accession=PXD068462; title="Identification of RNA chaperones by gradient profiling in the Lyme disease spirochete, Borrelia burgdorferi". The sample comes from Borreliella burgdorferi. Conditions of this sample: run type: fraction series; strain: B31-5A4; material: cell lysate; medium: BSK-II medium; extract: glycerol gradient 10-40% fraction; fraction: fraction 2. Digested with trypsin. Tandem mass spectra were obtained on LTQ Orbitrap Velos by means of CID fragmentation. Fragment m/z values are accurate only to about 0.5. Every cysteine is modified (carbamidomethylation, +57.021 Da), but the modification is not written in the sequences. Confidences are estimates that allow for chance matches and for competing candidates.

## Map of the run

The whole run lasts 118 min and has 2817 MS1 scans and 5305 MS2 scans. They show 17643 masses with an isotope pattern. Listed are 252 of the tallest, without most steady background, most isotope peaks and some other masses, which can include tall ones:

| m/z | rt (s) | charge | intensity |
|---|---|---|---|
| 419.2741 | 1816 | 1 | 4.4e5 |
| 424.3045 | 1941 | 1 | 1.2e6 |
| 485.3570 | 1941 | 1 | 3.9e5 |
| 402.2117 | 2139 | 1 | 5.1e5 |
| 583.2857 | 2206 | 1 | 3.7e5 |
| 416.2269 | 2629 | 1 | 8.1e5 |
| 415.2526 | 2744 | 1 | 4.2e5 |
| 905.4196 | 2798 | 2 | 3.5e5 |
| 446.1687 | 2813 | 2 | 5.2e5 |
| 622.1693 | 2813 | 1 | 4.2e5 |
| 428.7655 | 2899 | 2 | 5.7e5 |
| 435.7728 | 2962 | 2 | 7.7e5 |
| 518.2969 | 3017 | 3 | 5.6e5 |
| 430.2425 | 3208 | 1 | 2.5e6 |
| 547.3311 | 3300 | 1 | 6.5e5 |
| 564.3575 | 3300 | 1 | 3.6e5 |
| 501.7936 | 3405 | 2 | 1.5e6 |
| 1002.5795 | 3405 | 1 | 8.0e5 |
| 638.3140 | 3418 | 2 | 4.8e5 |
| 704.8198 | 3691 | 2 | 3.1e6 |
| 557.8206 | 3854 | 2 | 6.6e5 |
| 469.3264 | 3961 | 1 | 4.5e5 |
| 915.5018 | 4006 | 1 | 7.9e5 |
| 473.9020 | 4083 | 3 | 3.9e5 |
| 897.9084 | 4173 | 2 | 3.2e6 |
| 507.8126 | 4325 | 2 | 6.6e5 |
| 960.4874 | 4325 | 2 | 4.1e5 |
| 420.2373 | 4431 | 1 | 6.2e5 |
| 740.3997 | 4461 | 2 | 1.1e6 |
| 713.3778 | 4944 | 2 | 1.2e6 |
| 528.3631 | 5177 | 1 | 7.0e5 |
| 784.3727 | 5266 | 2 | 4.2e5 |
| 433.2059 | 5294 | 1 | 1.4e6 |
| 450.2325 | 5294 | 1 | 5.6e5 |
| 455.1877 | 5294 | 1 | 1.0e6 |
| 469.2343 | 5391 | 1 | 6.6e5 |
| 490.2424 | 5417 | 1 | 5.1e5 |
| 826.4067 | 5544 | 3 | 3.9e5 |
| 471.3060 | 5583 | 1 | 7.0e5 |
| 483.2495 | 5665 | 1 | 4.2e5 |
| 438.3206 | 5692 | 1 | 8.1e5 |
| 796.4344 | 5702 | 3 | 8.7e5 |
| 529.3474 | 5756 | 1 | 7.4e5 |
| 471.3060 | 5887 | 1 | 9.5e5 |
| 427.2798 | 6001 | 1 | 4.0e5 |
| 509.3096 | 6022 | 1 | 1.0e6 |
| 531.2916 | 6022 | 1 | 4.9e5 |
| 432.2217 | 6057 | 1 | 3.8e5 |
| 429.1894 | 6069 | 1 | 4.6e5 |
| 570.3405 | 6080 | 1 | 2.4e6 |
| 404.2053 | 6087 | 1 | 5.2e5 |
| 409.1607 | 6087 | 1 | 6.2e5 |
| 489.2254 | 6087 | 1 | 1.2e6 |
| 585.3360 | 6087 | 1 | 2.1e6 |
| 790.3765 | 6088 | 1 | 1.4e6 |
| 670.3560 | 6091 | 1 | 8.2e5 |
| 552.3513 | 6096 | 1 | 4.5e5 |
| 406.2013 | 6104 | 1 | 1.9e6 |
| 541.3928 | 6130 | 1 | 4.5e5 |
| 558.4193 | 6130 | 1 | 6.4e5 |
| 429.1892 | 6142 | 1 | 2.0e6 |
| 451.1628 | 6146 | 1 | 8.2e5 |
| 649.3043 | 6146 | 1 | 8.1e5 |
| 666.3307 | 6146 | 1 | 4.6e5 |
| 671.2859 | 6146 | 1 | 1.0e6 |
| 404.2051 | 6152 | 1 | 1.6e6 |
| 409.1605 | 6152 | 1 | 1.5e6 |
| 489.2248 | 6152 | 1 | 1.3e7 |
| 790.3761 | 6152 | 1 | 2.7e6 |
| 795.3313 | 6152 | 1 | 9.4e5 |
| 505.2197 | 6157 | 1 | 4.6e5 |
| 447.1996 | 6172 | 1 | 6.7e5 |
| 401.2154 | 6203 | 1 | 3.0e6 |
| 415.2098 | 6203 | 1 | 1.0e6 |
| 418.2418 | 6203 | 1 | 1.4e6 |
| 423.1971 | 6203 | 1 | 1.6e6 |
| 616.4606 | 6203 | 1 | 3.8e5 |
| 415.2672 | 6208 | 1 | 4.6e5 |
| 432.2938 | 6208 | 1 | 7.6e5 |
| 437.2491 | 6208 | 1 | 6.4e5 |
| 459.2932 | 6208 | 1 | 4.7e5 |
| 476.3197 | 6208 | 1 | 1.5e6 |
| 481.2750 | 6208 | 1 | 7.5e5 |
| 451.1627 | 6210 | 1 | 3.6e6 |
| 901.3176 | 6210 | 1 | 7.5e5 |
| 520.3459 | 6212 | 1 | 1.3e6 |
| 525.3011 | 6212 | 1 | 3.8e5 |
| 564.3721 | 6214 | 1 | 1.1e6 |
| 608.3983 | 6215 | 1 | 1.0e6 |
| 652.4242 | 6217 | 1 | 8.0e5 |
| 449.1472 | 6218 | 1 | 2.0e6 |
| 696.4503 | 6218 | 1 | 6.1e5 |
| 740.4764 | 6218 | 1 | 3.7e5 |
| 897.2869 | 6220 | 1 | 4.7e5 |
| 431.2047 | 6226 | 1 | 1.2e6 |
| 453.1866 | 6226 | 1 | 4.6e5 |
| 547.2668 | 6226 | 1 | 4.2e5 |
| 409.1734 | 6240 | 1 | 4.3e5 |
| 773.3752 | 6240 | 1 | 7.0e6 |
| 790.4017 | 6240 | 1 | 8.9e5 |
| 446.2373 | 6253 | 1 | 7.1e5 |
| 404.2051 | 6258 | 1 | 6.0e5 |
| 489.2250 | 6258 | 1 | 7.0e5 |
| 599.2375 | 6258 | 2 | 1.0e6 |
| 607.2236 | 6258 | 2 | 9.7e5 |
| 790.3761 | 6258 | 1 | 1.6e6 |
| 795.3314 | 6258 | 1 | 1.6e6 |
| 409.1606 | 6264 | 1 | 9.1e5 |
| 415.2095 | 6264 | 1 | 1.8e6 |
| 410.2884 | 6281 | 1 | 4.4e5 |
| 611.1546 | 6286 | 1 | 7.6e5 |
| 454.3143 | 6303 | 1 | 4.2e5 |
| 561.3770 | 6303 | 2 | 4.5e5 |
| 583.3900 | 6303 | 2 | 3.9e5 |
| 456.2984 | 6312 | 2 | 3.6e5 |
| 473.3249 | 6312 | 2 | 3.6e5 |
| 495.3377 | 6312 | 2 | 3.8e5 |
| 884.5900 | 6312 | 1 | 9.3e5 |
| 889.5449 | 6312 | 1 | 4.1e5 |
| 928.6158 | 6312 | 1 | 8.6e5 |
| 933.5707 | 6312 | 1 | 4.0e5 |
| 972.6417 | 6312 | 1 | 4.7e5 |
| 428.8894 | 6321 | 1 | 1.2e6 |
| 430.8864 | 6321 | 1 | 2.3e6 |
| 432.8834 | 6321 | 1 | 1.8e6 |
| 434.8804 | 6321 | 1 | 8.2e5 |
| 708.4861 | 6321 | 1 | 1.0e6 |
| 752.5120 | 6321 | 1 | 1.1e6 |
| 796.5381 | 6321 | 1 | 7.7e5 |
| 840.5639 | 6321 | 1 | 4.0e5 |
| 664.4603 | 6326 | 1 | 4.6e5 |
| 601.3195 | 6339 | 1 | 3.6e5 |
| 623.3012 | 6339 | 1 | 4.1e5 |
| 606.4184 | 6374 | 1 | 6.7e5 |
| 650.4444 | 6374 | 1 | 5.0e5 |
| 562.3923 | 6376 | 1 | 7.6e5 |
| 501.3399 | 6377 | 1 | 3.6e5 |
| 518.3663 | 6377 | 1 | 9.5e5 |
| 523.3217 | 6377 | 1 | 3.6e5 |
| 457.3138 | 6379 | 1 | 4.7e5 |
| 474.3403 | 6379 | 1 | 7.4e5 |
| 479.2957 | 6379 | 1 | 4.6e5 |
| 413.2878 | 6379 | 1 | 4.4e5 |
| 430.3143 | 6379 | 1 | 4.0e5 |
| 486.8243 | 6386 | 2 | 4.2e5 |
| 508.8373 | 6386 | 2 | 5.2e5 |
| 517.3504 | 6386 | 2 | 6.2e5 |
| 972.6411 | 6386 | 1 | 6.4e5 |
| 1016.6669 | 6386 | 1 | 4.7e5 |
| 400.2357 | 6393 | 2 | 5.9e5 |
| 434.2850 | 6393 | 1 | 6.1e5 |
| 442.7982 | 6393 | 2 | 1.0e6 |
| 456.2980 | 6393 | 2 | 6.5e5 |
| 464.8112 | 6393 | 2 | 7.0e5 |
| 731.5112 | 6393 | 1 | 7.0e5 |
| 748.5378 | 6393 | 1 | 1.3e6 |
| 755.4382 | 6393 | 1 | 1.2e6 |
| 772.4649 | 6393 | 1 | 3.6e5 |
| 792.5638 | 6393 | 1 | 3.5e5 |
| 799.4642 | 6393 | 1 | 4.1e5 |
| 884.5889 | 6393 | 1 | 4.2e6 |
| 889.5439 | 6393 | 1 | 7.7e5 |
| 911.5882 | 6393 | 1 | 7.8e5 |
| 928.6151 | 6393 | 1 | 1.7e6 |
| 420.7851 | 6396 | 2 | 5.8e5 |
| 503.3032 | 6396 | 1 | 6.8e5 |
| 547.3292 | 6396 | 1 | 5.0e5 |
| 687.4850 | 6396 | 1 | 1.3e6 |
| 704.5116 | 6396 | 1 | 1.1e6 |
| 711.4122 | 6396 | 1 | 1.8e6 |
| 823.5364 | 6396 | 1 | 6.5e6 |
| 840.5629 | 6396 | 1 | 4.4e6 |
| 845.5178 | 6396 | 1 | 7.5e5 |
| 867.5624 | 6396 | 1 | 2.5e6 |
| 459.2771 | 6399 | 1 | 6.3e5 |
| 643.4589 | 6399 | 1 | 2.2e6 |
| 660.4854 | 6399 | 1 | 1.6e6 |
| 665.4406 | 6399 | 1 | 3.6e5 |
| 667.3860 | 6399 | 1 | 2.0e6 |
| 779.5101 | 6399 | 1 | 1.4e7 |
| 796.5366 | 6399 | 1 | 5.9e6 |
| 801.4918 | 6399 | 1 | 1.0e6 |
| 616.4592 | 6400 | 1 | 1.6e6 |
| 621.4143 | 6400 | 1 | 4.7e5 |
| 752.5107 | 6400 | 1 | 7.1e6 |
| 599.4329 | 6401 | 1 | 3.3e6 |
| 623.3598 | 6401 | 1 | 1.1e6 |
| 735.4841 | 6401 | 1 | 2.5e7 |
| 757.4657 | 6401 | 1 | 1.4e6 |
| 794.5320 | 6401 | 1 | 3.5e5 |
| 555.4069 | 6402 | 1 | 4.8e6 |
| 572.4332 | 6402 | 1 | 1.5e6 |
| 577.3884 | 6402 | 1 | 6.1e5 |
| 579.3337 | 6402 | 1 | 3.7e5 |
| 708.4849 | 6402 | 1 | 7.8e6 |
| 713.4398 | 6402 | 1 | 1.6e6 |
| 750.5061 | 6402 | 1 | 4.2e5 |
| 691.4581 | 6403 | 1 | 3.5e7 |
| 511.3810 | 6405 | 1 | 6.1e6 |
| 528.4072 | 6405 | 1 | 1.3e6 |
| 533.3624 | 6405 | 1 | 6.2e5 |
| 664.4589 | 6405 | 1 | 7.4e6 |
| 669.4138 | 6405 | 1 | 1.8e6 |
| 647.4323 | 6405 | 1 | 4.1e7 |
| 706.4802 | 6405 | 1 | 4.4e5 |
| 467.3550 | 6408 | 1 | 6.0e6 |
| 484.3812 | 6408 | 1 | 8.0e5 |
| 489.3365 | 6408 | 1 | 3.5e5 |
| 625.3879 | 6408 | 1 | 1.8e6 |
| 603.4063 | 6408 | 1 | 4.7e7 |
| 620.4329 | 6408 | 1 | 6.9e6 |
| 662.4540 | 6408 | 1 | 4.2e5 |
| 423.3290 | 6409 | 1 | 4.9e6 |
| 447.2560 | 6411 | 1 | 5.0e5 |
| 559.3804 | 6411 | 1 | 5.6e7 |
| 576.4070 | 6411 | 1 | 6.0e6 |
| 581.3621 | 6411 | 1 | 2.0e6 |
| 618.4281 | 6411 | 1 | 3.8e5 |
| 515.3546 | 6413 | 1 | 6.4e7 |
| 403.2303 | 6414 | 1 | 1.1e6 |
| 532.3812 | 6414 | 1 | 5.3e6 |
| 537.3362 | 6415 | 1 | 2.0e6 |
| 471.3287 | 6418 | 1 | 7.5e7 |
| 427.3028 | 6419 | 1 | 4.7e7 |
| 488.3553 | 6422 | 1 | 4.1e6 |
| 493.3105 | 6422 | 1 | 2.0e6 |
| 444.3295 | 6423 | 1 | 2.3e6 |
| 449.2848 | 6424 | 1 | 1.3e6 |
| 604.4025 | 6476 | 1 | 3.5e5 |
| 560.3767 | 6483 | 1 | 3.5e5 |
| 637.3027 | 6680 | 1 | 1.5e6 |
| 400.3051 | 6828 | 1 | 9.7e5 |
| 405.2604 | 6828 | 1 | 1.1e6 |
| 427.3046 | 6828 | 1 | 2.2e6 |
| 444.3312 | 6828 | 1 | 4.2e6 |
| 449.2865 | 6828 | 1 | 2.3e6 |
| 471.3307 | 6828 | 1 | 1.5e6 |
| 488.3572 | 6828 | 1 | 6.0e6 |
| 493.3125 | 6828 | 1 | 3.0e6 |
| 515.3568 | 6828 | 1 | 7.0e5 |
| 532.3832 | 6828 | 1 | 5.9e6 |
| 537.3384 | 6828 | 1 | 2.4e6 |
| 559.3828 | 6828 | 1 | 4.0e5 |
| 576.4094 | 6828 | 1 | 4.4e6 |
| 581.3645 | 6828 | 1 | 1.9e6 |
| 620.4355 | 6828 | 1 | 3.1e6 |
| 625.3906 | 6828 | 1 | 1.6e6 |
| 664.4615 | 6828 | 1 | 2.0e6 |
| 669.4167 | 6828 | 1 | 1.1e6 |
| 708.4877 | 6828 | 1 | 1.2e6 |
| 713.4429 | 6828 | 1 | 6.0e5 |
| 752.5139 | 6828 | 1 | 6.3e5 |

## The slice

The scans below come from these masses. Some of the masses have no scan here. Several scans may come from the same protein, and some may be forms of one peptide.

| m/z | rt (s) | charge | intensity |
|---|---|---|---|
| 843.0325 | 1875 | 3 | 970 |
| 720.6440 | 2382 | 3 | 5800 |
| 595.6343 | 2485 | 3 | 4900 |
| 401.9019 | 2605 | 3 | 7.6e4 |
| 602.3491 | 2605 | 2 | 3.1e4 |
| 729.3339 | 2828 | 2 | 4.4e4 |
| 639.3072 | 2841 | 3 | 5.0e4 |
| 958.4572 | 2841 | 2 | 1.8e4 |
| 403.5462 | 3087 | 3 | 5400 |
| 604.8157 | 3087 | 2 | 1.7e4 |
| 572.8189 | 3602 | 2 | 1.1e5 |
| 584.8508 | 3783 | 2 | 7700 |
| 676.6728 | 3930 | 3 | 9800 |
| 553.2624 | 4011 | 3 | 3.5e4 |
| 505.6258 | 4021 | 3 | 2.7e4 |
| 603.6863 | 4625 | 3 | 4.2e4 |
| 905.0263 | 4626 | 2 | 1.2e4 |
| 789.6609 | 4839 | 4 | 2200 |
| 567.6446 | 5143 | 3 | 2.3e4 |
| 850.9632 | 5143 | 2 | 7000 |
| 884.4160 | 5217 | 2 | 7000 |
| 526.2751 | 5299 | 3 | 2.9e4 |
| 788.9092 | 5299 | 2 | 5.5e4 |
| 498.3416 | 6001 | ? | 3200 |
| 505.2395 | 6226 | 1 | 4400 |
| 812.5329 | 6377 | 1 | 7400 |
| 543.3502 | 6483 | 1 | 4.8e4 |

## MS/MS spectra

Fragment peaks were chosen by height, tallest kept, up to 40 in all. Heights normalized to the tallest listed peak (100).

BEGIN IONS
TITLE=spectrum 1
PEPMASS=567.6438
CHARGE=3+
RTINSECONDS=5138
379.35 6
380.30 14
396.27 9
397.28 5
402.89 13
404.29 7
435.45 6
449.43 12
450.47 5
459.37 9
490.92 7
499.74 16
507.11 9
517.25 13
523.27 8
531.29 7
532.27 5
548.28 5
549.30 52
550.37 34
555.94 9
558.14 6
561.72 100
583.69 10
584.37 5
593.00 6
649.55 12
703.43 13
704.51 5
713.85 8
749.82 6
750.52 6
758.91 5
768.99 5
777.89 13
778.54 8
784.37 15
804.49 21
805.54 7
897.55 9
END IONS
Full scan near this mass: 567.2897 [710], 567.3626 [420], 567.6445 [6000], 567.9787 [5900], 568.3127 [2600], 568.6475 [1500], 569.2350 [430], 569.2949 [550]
First choice: ALNKEDILTWLEGAK
Confidence: 0.99
Ion assignments:
ion	m/z
precursor-H2O+++	561.72
y7	804.49
b9++	499.74
b7	784.37
y7++	402.89
y5	517.25
y6	703.43
b14++	777.89
b8++	449.43
b11++	649.55
b8	897.55
y8++	459.37
b12++	713.85
y4	404.29
y7 isotope	805.54
b10++	593.00
b14-H2O++	768.99
y13++	758.91
y6 isotope	704.51

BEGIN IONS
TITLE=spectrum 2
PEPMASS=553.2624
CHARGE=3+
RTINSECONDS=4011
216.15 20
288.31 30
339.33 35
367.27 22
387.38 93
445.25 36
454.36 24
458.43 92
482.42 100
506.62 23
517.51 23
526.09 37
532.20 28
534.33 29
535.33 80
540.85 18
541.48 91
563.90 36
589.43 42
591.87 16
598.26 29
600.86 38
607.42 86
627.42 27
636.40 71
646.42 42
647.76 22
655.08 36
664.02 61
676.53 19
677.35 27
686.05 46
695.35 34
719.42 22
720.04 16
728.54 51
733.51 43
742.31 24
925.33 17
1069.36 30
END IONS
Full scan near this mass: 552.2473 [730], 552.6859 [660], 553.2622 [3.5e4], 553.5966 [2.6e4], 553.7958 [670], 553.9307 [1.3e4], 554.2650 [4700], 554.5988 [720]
First choice: DSELSYTESGMAVLR
Confidence: 0.99
Ion assignments:
ion	m/z
y9++	482.42
y3	387.38
y4	458.43
y11++	607.42
b10++	535.33
b12++	636.40
y12++	664.02
y13++	728.54
b13++	686.05
y7	733.51
y5	589.43
y6	646.42
b11++	600.86
b4	445.25
y10++	563.90
b6	695.35
y2	288.31
b10	1069.36
b5	532.20
b12-H2O++	627.42
b8-H2O++	454.36
b14++	742.31
b9++	506.62
y7++	367.27
y13-H2O++	719.42
b8	925.33
b11-H2O++	591.87

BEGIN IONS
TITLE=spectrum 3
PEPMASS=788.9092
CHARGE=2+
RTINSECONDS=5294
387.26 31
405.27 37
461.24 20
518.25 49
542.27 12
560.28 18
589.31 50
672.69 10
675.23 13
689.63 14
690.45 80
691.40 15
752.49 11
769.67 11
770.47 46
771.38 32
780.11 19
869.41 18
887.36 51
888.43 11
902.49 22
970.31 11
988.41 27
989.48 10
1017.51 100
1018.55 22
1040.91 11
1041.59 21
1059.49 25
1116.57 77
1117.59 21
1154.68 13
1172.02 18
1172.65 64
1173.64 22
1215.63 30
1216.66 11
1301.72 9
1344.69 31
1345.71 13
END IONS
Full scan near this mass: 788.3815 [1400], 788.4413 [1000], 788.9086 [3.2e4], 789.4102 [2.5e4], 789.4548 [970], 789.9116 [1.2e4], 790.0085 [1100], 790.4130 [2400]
First choice: TMEVVDLVTAIEEK
Confidence: 0.99
Ion assignments:
ion	m/z
y9	1017.51
y6	690.45
y10	1116.57
b11	1172.65
b8	887.36
y5	589.31
y4	518.25
y3	405.27
y12	1344.69
y11	1215.63
b9	988.41
b10	1059.49
y9 isotope	1018.55
y8	902.49
b11 isotope	1173.64
y10 isotope	1117.59
b10-H2O	1041.59
b4	461.24
precursor-H2O++	780.11
b8-H2O	869.41
b5	560.28
y6 isotope	691.40
b11-H2O	1154.68
b6	675.23
y12 isotope	1345.71
b5-H2O	542.27
b8 isotope	888.43
y11 isotope	1216.66
b9 isotope	989.48
b12	1301.72

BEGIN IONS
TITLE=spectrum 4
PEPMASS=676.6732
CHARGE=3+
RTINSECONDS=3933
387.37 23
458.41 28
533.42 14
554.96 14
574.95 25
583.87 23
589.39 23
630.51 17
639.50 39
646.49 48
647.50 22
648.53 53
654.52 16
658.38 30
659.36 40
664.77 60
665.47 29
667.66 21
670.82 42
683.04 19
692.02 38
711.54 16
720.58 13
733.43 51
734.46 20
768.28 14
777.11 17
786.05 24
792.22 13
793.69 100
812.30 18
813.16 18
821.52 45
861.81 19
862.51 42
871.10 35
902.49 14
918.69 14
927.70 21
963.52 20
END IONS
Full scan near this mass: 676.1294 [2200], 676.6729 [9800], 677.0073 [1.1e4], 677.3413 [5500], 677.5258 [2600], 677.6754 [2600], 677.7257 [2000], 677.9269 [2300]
Compared with scan 2, the neutral mass is about 370.23 Da heavier. The peaks in common include that scan's y3, y4, y5, y6 and y7. Moved by the same mass, divided by the ion's charge: that scan's b5 to 902.49 (b8 here), b9++ to 692.02 (b12++ here), b10++ to 720.58 (b13++ here), b11++ to 786.05 (b14++ here), b12++ to 821.52 (b15++ here).
First choice: LTRDSELSYTESGMAVLR
Confidence: 0.99
Ion assignments:
ion	m/z
b11++	648.53
y7	733.43
y6	646.49
b15++	821.52
y8	862.51
precursor-H2O+++	670.82
b12++	692.02
b16++	871.10
y4	458.41
b10-H2O++	574.95
b14++	786.05
b10++	583.87
y5	589.39
y3	387.37
y6 isotope	647.50
b17++	927.70
y7 isotope	734.46
y9	963.52
b12-H2O++	683.04
b14-H2O++	777.11
b13-H2O++	711.54
y10-H2O++	554.96
b9++	533.42
b8	902.49
b17-H2O++	918.69
b13++	720.58

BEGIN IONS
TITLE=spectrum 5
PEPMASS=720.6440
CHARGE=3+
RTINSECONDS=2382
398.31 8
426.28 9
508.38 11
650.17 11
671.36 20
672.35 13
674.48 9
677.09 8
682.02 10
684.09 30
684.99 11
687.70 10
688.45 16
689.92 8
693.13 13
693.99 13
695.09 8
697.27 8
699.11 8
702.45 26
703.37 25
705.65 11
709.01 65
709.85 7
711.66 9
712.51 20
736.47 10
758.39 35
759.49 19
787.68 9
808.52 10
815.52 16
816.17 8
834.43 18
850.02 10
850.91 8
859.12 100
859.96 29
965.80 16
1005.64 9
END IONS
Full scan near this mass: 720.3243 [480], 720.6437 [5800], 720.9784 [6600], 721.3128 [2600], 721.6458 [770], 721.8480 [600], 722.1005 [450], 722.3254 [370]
First choice: ETNVSDSYNKTYSYCKSN
Confidence: 0.90
Ion assignments:
ion	m/z
y14++	859.12
y6	758.39
y5	671.36
y6 isotope	759.49
y16++	965.80
y13++	815.52
y4	508.38
b13-H2O++	736.47
b4-H2O	426.28

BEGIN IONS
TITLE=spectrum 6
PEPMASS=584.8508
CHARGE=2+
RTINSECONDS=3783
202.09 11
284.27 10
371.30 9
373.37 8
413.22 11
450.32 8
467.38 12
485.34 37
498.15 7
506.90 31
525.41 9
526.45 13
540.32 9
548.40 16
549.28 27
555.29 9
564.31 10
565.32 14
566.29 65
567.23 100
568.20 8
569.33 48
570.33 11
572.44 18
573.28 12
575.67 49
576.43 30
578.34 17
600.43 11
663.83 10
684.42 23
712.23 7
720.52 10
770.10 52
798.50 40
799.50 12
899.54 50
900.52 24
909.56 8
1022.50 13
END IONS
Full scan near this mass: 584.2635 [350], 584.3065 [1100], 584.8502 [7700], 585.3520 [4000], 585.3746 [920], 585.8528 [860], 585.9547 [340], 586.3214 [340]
First choice: VGITNDPVLLK
Confidence: 0.99
Ion assignments:
ion	m/z
y8	899.54
precursor-H2O++	575.67
y5	569.33
y7	798.50
b5	485.34
y9++	506.90
y8 isotope	900.52
y6	684.42
b10	1022.50
y10-H2O++	526.45
y7 isotope	799.50
b5-H2O	467.38
b6	600.43
y5 isotope	570.33
b4	371.30
y3	373.37
y8++	450.32
b9	909.56

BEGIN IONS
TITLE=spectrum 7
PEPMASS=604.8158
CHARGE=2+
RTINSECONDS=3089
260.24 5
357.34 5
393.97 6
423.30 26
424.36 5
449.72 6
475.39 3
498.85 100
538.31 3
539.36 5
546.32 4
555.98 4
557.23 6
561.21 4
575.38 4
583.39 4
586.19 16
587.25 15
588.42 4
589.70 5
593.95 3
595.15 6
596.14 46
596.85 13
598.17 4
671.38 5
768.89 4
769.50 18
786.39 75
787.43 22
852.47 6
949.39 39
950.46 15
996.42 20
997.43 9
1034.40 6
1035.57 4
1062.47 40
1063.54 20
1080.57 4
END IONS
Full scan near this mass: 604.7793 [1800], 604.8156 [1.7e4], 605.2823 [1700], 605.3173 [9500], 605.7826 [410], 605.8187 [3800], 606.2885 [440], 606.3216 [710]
First choice: RAESLNDYLK
Confidence: 0.99
Ion assignments:
ion	m/z
b7	786.39
precursor-H2O++	596.14
b9	1062.47
b8	949.39
y3	423.30
b7 isotope	787.43
b9 isotope	1063.54
b7-NH3	769.50
b8 isotope	950.46
b5	557.23
y7	852.47
b3	357.34
b5-H2O	539.36
b6	671.38
y2	260.24
y3 isotope	424.36
y4	538.31

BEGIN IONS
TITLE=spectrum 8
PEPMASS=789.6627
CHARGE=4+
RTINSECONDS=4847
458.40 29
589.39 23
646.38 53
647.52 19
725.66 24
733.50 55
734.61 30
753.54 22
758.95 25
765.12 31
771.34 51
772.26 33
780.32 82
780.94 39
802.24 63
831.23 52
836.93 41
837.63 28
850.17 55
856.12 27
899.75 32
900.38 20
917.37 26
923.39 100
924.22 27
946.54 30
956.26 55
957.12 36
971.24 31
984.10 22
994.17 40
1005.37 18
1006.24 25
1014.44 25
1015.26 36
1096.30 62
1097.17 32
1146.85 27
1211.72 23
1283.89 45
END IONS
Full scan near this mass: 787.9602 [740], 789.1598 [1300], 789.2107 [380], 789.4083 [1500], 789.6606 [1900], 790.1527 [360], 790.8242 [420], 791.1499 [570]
First choice: ADINSLVLSGRLTRDSELSYTESGMAVLR via the M+2 peak
Confidence: 0.85
Ion assignments:
ion	m/z
b26+++	923.39
b20++	1096.30
b16++	850.17
y7	733.50
b27+++	956.26
y6	646.38
b23+++	836.93
b28+++	994.17
b25+++	899.75
b21+++	765.12
b18++	971.24
y7 isotope	734.61
y4	458.40
b24+++	856.12
b21++	1146.85
y18++ or b19++	1014.44
y5	589.39
y27-H2O+++	984.10
y6 isotope	647.52

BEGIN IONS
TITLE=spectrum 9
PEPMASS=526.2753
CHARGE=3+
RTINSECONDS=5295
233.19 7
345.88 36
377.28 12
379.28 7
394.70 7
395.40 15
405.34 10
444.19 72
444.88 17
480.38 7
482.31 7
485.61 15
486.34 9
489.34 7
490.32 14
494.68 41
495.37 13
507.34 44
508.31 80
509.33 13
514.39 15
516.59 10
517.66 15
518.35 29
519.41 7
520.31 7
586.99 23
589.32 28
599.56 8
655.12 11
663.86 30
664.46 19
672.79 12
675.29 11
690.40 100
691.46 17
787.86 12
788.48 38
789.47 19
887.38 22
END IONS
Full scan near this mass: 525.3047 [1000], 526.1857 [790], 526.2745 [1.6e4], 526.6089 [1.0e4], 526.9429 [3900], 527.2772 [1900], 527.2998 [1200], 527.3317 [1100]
Same neutral mass as scan 3, in a different charge state and at about the same time. Recurring here: that scan's b6, b8, y3, y4, y5 and y6.
First choice: TMEVVDLVTAIEEK
Confidence: 0.99
Ion assignments:
ion	m/z
y6	690.40
b8++	444.19
b9++	494.68
b7	788.48
y6++	345.88
y12-H2O++	663.86
y4	518.35
y5	589.32
b11++	586.99
b8	887.38
y6 isotope	691.46
y7++	395.40
y12++	672.79
b6	675.29
y3	405.34
y11-H2O++	599.56
b2	233.19
b7++	394.70
precursor-H2O+++	520.31
y4 isotope	519.41

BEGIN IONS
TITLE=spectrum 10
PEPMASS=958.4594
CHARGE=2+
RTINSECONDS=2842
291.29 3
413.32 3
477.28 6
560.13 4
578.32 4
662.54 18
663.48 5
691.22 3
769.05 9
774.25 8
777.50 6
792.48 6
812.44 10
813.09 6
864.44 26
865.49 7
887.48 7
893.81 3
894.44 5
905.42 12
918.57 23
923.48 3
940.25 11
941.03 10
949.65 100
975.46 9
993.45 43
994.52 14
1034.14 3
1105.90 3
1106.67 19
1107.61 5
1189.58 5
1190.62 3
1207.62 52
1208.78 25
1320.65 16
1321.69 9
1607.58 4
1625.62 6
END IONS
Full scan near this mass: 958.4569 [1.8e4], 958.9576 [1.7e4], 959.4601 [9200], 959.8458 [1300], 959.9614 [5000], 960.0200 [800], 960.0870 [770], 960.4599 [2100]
First choice: EYSSEITIESDGKSVSGK
Confidence: 0.99
Ion assignments:
ion	m/z
precursor-H2O++	949.65
y12	1207.62
y10	993.45
y9	864.44
y12 isotope	1208.78
y11	1106.67
y7	662.54
y13	1320.65
y10 isotope	994.52
b8-H2O	905.42
y16++	812.44
y15++	769.05
y10-H2O	975.46
y13 isotope	1321.69
y9 isotope	865.49
y8	777.50
b7-H2O	792.48
y5	477.28
b15	1625.62
y7 isotope	663.48
y11 isotope	1107.61
y12-H2O	1189.58
b5-H2O	578.32
b15-H2O	1607.58
y3	291.29
b6-H2O	691.22
y17++	893.81
b8	923.48

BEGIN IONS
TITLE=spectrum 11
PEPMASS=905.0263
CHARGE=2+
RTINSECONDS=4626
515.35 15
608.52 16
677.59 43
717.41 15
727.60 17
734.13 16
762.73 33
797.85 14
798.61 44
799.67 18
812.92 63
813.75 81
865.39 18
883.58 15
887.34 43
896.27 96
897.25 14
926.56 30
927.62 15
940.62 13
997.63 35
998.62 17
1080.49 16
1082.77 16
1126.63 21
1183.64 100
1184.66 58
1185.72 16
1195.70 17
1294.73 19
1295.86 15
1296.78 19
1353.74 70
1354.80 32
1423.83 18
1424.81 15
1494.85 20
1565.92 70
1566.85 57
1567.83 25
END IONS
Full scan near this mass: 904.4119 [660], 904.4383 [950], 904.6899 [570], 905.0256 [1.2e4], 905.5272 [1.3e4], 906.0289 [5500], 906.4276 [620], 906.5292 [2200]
First choice: AITGLGLGEAKALVEAAPK
Confidence: 0.99
Ion assignments:
ion	m/z
y12	1183.64
precursor-H2O++	896.27
y14	1353.74
b17	1565.92
y17++	812.92
y12 isotope	1184.66
b17 isotope	1566.85
y8	798.61
y14++	677.59
y10	997.63
y16++	762.73
y14 isotope	1354.80
y9	926.56
y11	1126.63
b16	1494.85
b14	1294.73
y13	1296.78
y8 isotope	799.67
b15	1423.83
y7	727.60
y10 isotope	998.62
b13	1195.70
b7-H2O	608.52
y15++	734.13
b12	1082.77
y5	515.35
b10	883.58
b14 isotope	1295.86
b15 isotope	1424.81
y9 isotope	927.62

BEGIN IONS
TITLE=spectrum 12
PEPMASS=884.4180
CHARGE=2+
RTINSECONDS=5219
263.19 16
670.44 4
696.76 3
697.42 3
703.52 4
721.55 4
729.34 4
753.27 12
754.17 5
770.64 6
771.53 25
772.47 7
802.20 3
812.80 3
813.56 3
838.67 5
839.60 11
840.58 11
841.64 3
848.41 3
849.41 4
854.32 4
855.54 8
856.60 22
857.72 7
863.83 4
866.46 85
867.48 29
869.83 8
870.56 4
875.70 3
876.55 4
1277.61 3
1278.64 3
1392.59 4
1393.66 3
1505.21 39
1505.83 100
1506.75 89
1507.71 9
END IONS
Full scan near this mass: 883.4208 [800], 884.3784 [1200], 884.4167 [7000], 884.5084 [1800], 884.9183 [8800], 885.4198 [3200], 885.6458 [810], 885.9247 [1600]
First choice: DIDIVDDKFSEDIPF
Confidence: 0.65
Ion assignments:
ion	m/z
b13	1505.83
b13 isotope	1506.75
y2	263.19
b13++	753.27
y13++	770.64
y7	854.32
b12	1392.59
b11	1277.61
b11 isotope	1278.64
b12++	696.76
b12 isotope	1393.66

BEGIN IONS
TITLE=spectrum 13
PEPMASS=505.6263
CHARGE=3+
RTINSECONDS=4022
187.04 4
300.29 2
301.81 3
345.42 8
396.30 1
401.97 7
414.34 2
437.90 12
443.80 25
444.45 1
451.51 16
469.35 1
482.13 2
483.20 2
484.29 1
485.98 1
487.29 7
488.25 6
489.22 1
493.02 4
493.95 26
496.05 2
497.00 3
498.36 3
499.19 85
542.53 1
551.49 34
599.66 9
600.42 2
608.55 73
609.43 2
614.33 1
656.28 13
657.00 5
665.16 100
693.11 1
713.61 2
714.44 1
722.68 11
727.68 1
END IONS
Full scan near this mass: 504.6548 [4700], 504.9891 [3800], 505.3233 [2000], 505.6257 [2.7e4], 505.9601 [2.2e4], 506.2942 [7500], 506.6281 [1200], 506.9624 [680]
First choice: ADINSLVLSGRLTR
Confidence: 0.99
Ion assignments:
ion	m/z
y12++	665.16
y11++	608.55
y10++	551.49
y12+++	443.80
y8++	451.51
y12-H2O++ or y12-NH3++	656.28
y13++	722.68
y11-H2O++	599.66
y6++	345.42
y7++	401.97
b2	187.04
y5++	301.81
b3	300.29

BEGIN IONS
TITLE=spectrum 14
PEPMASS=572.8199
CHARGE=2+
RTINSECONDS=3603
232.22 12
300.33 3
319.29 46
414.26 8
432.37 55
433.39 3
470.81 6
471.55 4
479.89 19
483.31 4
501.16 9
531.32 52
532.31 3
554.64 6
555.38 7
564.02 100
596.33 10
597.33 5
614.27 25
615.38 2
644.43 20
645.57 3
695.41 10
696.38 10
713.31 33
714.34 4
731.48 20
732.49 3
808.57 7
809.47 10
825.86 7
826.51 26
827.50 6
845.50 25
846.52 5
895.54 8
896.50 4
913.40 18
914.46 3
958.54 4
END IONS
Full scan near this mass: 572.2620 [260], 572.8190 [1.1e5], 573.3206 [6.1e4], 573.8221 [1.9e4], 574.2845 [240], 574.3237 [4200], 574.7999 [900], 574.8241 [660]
First choice: ADINSLVLSGR
Confidence: 0.99
Ion assignments:
ion	m/z
precursor-H2O++	564.02
y4	432.37
y5	531.32
y3	319.29
b7	713.31
b8	826.51
b6	614.27
y8	845.50
y7	731.48
y6	644.43
y9++	479.89
b9	913.40
y2	232.22
b7-H2O	695.41
b6-H2O	596.33
b8-NH3	809.47
b5	501.16
b9-H2O	895.54
b8-H2O	808.57
y8 isotope	846.52
b7 isotope	714.34
y9	958.54
b5-H2O	483.31
y6 isotope	645.57
b3	300.33
y5 isotope	532.31
y7 isotope	732.49
y4 isotope	433.39
b9 isotope	914.46
b6 isotope	615.38

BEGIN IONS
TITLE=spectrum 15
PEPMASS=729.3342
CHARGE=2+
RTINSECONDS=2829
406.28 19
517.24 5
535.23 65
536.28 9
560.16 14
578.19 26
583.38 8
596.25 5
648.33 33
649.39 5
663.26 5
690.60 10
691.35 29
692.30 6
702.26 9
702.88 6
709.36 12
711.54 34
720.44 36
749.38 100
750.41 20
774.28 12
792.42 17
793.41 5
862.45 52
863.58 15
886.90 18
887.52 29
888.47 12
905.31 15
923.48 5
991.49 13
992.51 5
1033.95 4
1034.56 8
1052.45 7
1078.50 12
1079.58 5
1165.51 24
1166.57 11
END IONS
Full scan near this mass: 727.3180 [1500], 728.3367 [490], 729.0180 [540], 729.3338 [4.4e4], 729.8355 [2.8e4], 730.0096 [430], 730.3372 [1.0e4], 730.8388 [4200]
Against scan 10, the neutral mass is about 458.25 Da lighter. Shared peaks include that scan's b8. Shifted by that mass: that scan's y9 to 406.28 (y4 here), y10 to 535.23 (y5 here), y11 to 648.33 (y6 here), y12 to 749.38 (y7 here), y13 to 862.45 (y8 here).
First choice: EYSSEITIESDGK
Confidence: 0.99
Ion assignments:
ion	m/z
y7	749.38
y5	535.23
y8	862.45
precursor-H2O++	720.44
y6	648.33
b6-H2O	691.35
b5-H2O	578.19
y11	1165.51
y7 isotope	750.41
y4	406.28
b7-H2O	792.42
y8 isotope	863.58
y9	991.49
b6	709.36
y10	1078.50
y11 isotope	1166.57
y5 isotope	536.28
b9-H2O	1034.56
y11++	583.38
b9	1052.45
b8	923.48
b5	596.25
y9 isotope	992.51
y5-H2O	517.24
y6 isotope	649.39
y10 isotope	1079.58
b7-H2O isotope	793.41

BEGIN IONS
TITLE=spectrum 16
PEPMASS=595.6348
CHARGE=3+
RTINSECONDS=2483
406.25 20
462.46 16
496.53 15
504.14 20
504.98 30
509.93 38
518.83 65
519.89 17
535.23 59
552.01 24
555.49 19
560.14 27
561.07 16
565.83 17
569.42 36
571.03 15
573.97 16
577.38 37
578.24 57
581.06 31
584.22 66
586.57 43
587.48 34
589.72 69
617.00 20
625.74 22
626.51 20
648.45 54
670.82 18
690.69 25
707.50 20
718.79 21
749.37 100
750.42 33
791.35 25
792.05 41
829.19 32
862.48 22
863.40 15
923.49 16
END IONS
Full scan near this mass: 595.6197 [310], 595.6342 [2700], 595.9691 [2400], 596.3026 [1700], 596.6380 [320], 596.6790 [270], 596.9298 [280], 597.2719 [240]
Relative to scan 15, this peptide measures about 327.23 Da heavier. Shared peaks include that scan's y4, y5, y6, y7 and y8. Moved by the same mass: that scan's b5 to 923.49 (b8 here).
First choice: KAKEYSSEITIESDGK
Confidence: 0.99
Ion assignments:
ion	m/z
y7	749.37
precursor-H2O+++	589.72
b9++	518.83
y5	535.23
y6	648.45
b10++	569.42
y7 isotope	750.42
y15++	829.19
b12++	690.69
b14++	791.35
y8	862.48
b11++	625.74
y4	406.25
b11-H2O++	617.00
b6	707.50
b8	923.49
b8++	462.46
y8 isotope	863.40
y9++	496.53

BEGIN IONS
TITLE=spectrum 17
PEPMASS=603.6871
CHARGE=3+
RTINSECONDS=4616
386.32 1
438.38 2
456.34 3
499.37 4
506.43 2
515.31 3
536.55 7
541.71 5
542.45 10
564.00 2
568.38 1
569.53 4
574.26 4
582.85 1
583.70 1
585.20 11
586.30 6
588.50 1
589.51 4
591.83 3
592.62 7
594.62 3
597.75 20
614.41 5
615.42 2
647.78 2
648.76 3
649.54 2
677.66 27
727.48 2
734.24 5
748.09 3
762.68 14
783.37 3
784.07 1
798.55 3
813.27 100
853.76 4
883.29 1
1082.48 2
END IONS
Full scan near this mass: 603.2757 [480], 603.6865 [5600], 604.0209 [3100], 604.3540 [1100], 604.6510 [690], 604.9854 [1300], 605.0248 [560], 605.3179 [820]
Same neutral mass as scan 11, in a different charge state and at about the same time. Shared peaks include that scan's b12, y5, y8, y14++, y15++, y16++ and y17++.
First choice: AITGLGLGEAKALVEAAPK
Confidence: 0.99
Ion assignments:
ion	m/z
y17++	813.27
y14++	677.66
precursor-H2O+++	597.75
y16++	762.68
y12++	592.62
y15++	734.24
y6	614.41
b13-H2O++	589.51
y10++	499.37
y8	798.55
b16++	748.09
y5	515.31
b5	456.34
b12	1082.48
y6 isotope	615.42

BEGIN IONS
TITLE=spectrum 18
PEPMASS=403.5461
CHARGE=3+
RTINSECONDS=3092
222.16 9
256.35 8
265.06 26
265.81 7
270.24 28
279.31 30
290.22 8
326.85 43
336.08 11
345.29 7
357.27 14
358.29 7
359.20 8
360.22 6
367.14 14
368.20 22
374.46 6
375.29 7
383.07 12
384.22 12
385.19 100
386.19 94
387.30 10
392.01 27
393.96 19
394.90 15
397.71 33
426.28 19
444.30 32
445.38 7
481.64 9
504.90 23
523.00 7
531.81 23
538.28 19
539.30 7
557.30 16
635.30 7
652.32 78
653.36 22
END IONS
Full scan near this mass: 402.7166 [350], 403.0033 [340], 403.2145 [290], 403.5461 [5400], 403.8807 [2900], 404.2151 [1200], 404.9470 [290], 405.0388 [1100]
Same neutral mass as scan 7, in a different charge state and at about the same time. The peaks in common include scan 7's b3, b5 and y4.
First choice: RAESLNDYLK
Confidence: 0.99
Ion assignments:
ion	m/z
y5	652.32
y5++	326.85
precursor-H2O+++	397.71
b4	444.30
b5++	279.31
b9++	531.81
y4	538.28
b7++	393.96
b5	557.30
b3	357.27
y6++	383.07
b6++	336.08
b4 isotope	445.38
y5-NH3	635.30

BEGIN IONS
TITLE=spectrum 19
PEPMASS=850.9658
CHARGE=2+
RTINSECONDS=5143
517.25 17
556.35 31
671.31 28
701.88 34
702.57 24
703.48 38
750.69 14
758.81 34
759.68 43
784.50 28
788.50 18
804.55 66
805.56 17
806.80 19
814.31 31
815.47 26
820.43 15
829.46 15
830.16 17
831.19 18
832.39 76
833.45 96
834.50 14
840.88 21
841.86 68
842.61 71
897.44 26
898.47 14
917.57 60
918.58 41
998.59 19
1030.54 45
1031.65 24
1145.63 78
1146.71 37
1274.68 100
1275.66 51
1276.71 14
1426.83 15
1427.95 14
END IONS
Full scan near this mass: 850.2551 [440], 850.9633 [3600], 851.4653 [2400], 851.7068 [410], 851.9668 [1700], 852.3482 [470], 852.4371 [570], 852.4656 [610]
The same neutral mass as scan 1, in a different charge state and at about the same time. The peaks in common include that scan's b7, b8, y5, y6, y7 and y13++.
First choice: ALNKEDILTWLEGAK
Confidence: 0.99
Ion assignments:
ion	m/z
y11	1274.68
y10	1145.63
precursor-H2O++	841.86
y7	804.55
y8	917.57
y11 isotope	1275.66
y9	1030.54
y8 isotope	918.58
y6	703.48
y10 isotope	1146.71
y13++	758.81
y12++	701.88
b5	556.35
b6	671.31
b7	784.50
b8	897.44
y9 isotope	1031.65
b9	998.59
y7 isotope	805.56
y5	517.25
b12	1426.83
b8 isotope	898.47
b12 isotope	1427.95

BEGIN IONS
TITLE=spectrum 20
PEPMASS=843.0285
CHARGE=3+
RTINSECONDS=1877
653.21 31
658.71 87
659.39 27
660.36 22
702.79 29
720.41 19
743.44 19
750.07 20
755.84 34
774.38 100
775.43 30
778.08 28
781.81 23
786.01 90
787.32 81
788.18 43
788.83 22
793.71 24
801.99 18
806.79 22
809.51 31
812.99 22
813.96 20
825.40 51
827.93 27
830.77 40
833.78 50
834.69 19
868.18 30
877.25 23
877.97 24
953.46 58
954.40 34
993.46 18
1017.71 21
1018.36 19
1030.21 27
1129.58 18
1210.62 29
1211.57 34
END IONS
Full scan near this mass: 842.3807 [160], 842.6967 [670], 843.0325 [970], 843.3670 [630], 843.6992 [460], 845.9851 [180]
First choice: not identified

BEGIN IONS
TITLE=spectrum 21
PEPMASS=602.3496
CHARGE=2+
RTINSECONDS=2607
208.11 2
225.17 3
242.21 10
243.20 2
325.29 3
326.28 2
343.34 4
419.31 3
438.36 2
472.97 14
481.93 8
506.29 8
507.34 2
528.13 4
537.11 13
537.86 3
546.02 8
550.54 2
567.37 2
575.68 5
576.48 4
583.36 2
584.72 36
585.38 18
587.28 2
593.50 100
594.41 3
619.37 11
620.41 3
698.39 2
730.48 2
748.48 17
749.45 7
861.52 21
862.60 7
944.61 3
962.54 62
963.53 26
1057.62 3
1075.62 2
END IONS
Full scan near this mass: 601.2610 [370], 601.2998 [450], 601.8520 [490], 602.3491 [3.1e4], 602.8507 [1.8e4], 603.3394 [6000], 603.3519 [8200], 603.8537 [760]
First choice: LQTLELSSGKK
Confidence: 0.99
Ion assignments:
ion	m/z
precursor-H2O++	593.50
y9	962.54
y9 isotope	963.53
y8	861.52
b5	585.38
y7	748.48
y9-H2O++	472.97
y10-H2O++	537.11
y6	619.37
b2	242.21
y10++	546.02
y9++	481.93
y5	506.29
y8 isotope	862.60
y7 isotope	749.45
b3	343.34
b3-H2O	325.29
b2-NH3	225.17
y4	419.31
y9-H2O	944.61
y6 isotope	620.41
b10	1057.62
b5-H2O	567.37
b4-H2O	438.36
y7-H2O	730.48
y5 isotope	507.34
b6	698.39

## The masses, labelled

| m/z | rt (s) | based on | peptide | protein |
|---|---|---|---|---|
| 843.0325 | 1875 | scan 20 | unknown | - |
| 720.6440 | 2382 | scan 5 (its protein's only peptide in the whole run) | ETNVSDSYNKTYSYCKSN | BB_F20 (rests on one peptide) |
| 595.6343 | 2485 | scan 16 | KAKEYSSEITIESDGK | ptsH |
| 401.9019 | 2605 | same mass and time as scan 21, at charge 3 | LQTLELSSGKK | ptsH |
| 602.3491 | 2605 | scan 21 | LQTLELSSGKK | ptsH |
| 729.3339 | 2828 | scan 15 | EYSSEITIESDGK | ptsH |
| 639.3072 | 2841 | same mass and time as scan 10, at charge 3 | EYSSEITIESDGKSVSGK | ptsH |
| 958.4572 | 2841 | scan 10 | EYSSEITIESDGKSVSGK | ptsH |
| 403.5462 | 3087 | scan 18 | RAESLNDYLK | ssb |
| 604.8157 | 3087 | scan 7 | RAESLNDYLK | ssb |
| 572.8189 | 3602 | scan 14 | ADINSLVLSGR | ssb |
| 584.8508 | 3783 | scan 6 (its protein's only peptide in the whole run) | VGITNDPVLLK | bosR (rests on one peptide) |
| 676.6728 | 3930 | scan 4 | LTRDSELSYTESGMAVLR | ssb |
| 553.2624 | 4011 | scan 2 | DSELSYTESGMAVLR | ssb |
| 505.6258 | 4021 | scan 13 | ADINSLVLSGRLTR | ssb |
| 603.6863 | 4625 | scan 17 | AITGLGLGEAKALVEAAPK | rplL |
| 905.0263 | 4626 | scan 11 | AITGLGLGEAKALVEAAPK | rplL |
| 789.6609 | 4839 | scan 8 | ADINSLVLSGRLTRDSELSYTESGMAVLR via the M+2 peak | ssb |
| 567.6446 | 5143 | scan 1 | ALNKEDILTWLEGAK | rplL |
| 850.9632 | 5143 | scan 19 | ALNKEDILTWLEGAK | rplL |
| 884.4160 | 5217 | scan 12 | DIDIVDDKFSEDIPF (uncertain) | ssb, if the peptide is right |
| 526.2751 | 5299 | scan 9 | TMEVVDLVTAIEEK | rplL |
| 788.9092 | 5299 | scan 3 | TMEVVDLVTAIEEK | rplL |
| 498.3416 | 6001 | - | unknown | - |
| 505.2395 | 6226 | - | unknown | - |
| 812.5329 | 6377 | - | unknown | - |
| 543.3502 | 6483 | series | probably an ethoxylated polymer, in a series 44.026 Da apart in neutral mass | - |

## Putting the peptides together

- Scans 1, 3, 9, 11, 17 and 19: 3 peptides of Large ribosomal subunit protein bL12 (rplL, O51351). These scans cover residues 2-30 and 78-96 of its 124 residues.
- Scans 2, 4, 7, 8, 13, 14 and 18: 6 peptides of Single-stranded DNA-binding protein (ssb, O51141). These scans cover residues 2-30 and 60-69 of its 149 residues. Scan 12 may belong here too.
- Scans 10, 15, 16 and 21: 4 peptides of Phosphocarrier protein HPr (ptsH, O51507). These scans cover residues 25-45 and 50-60 of its 86 residues.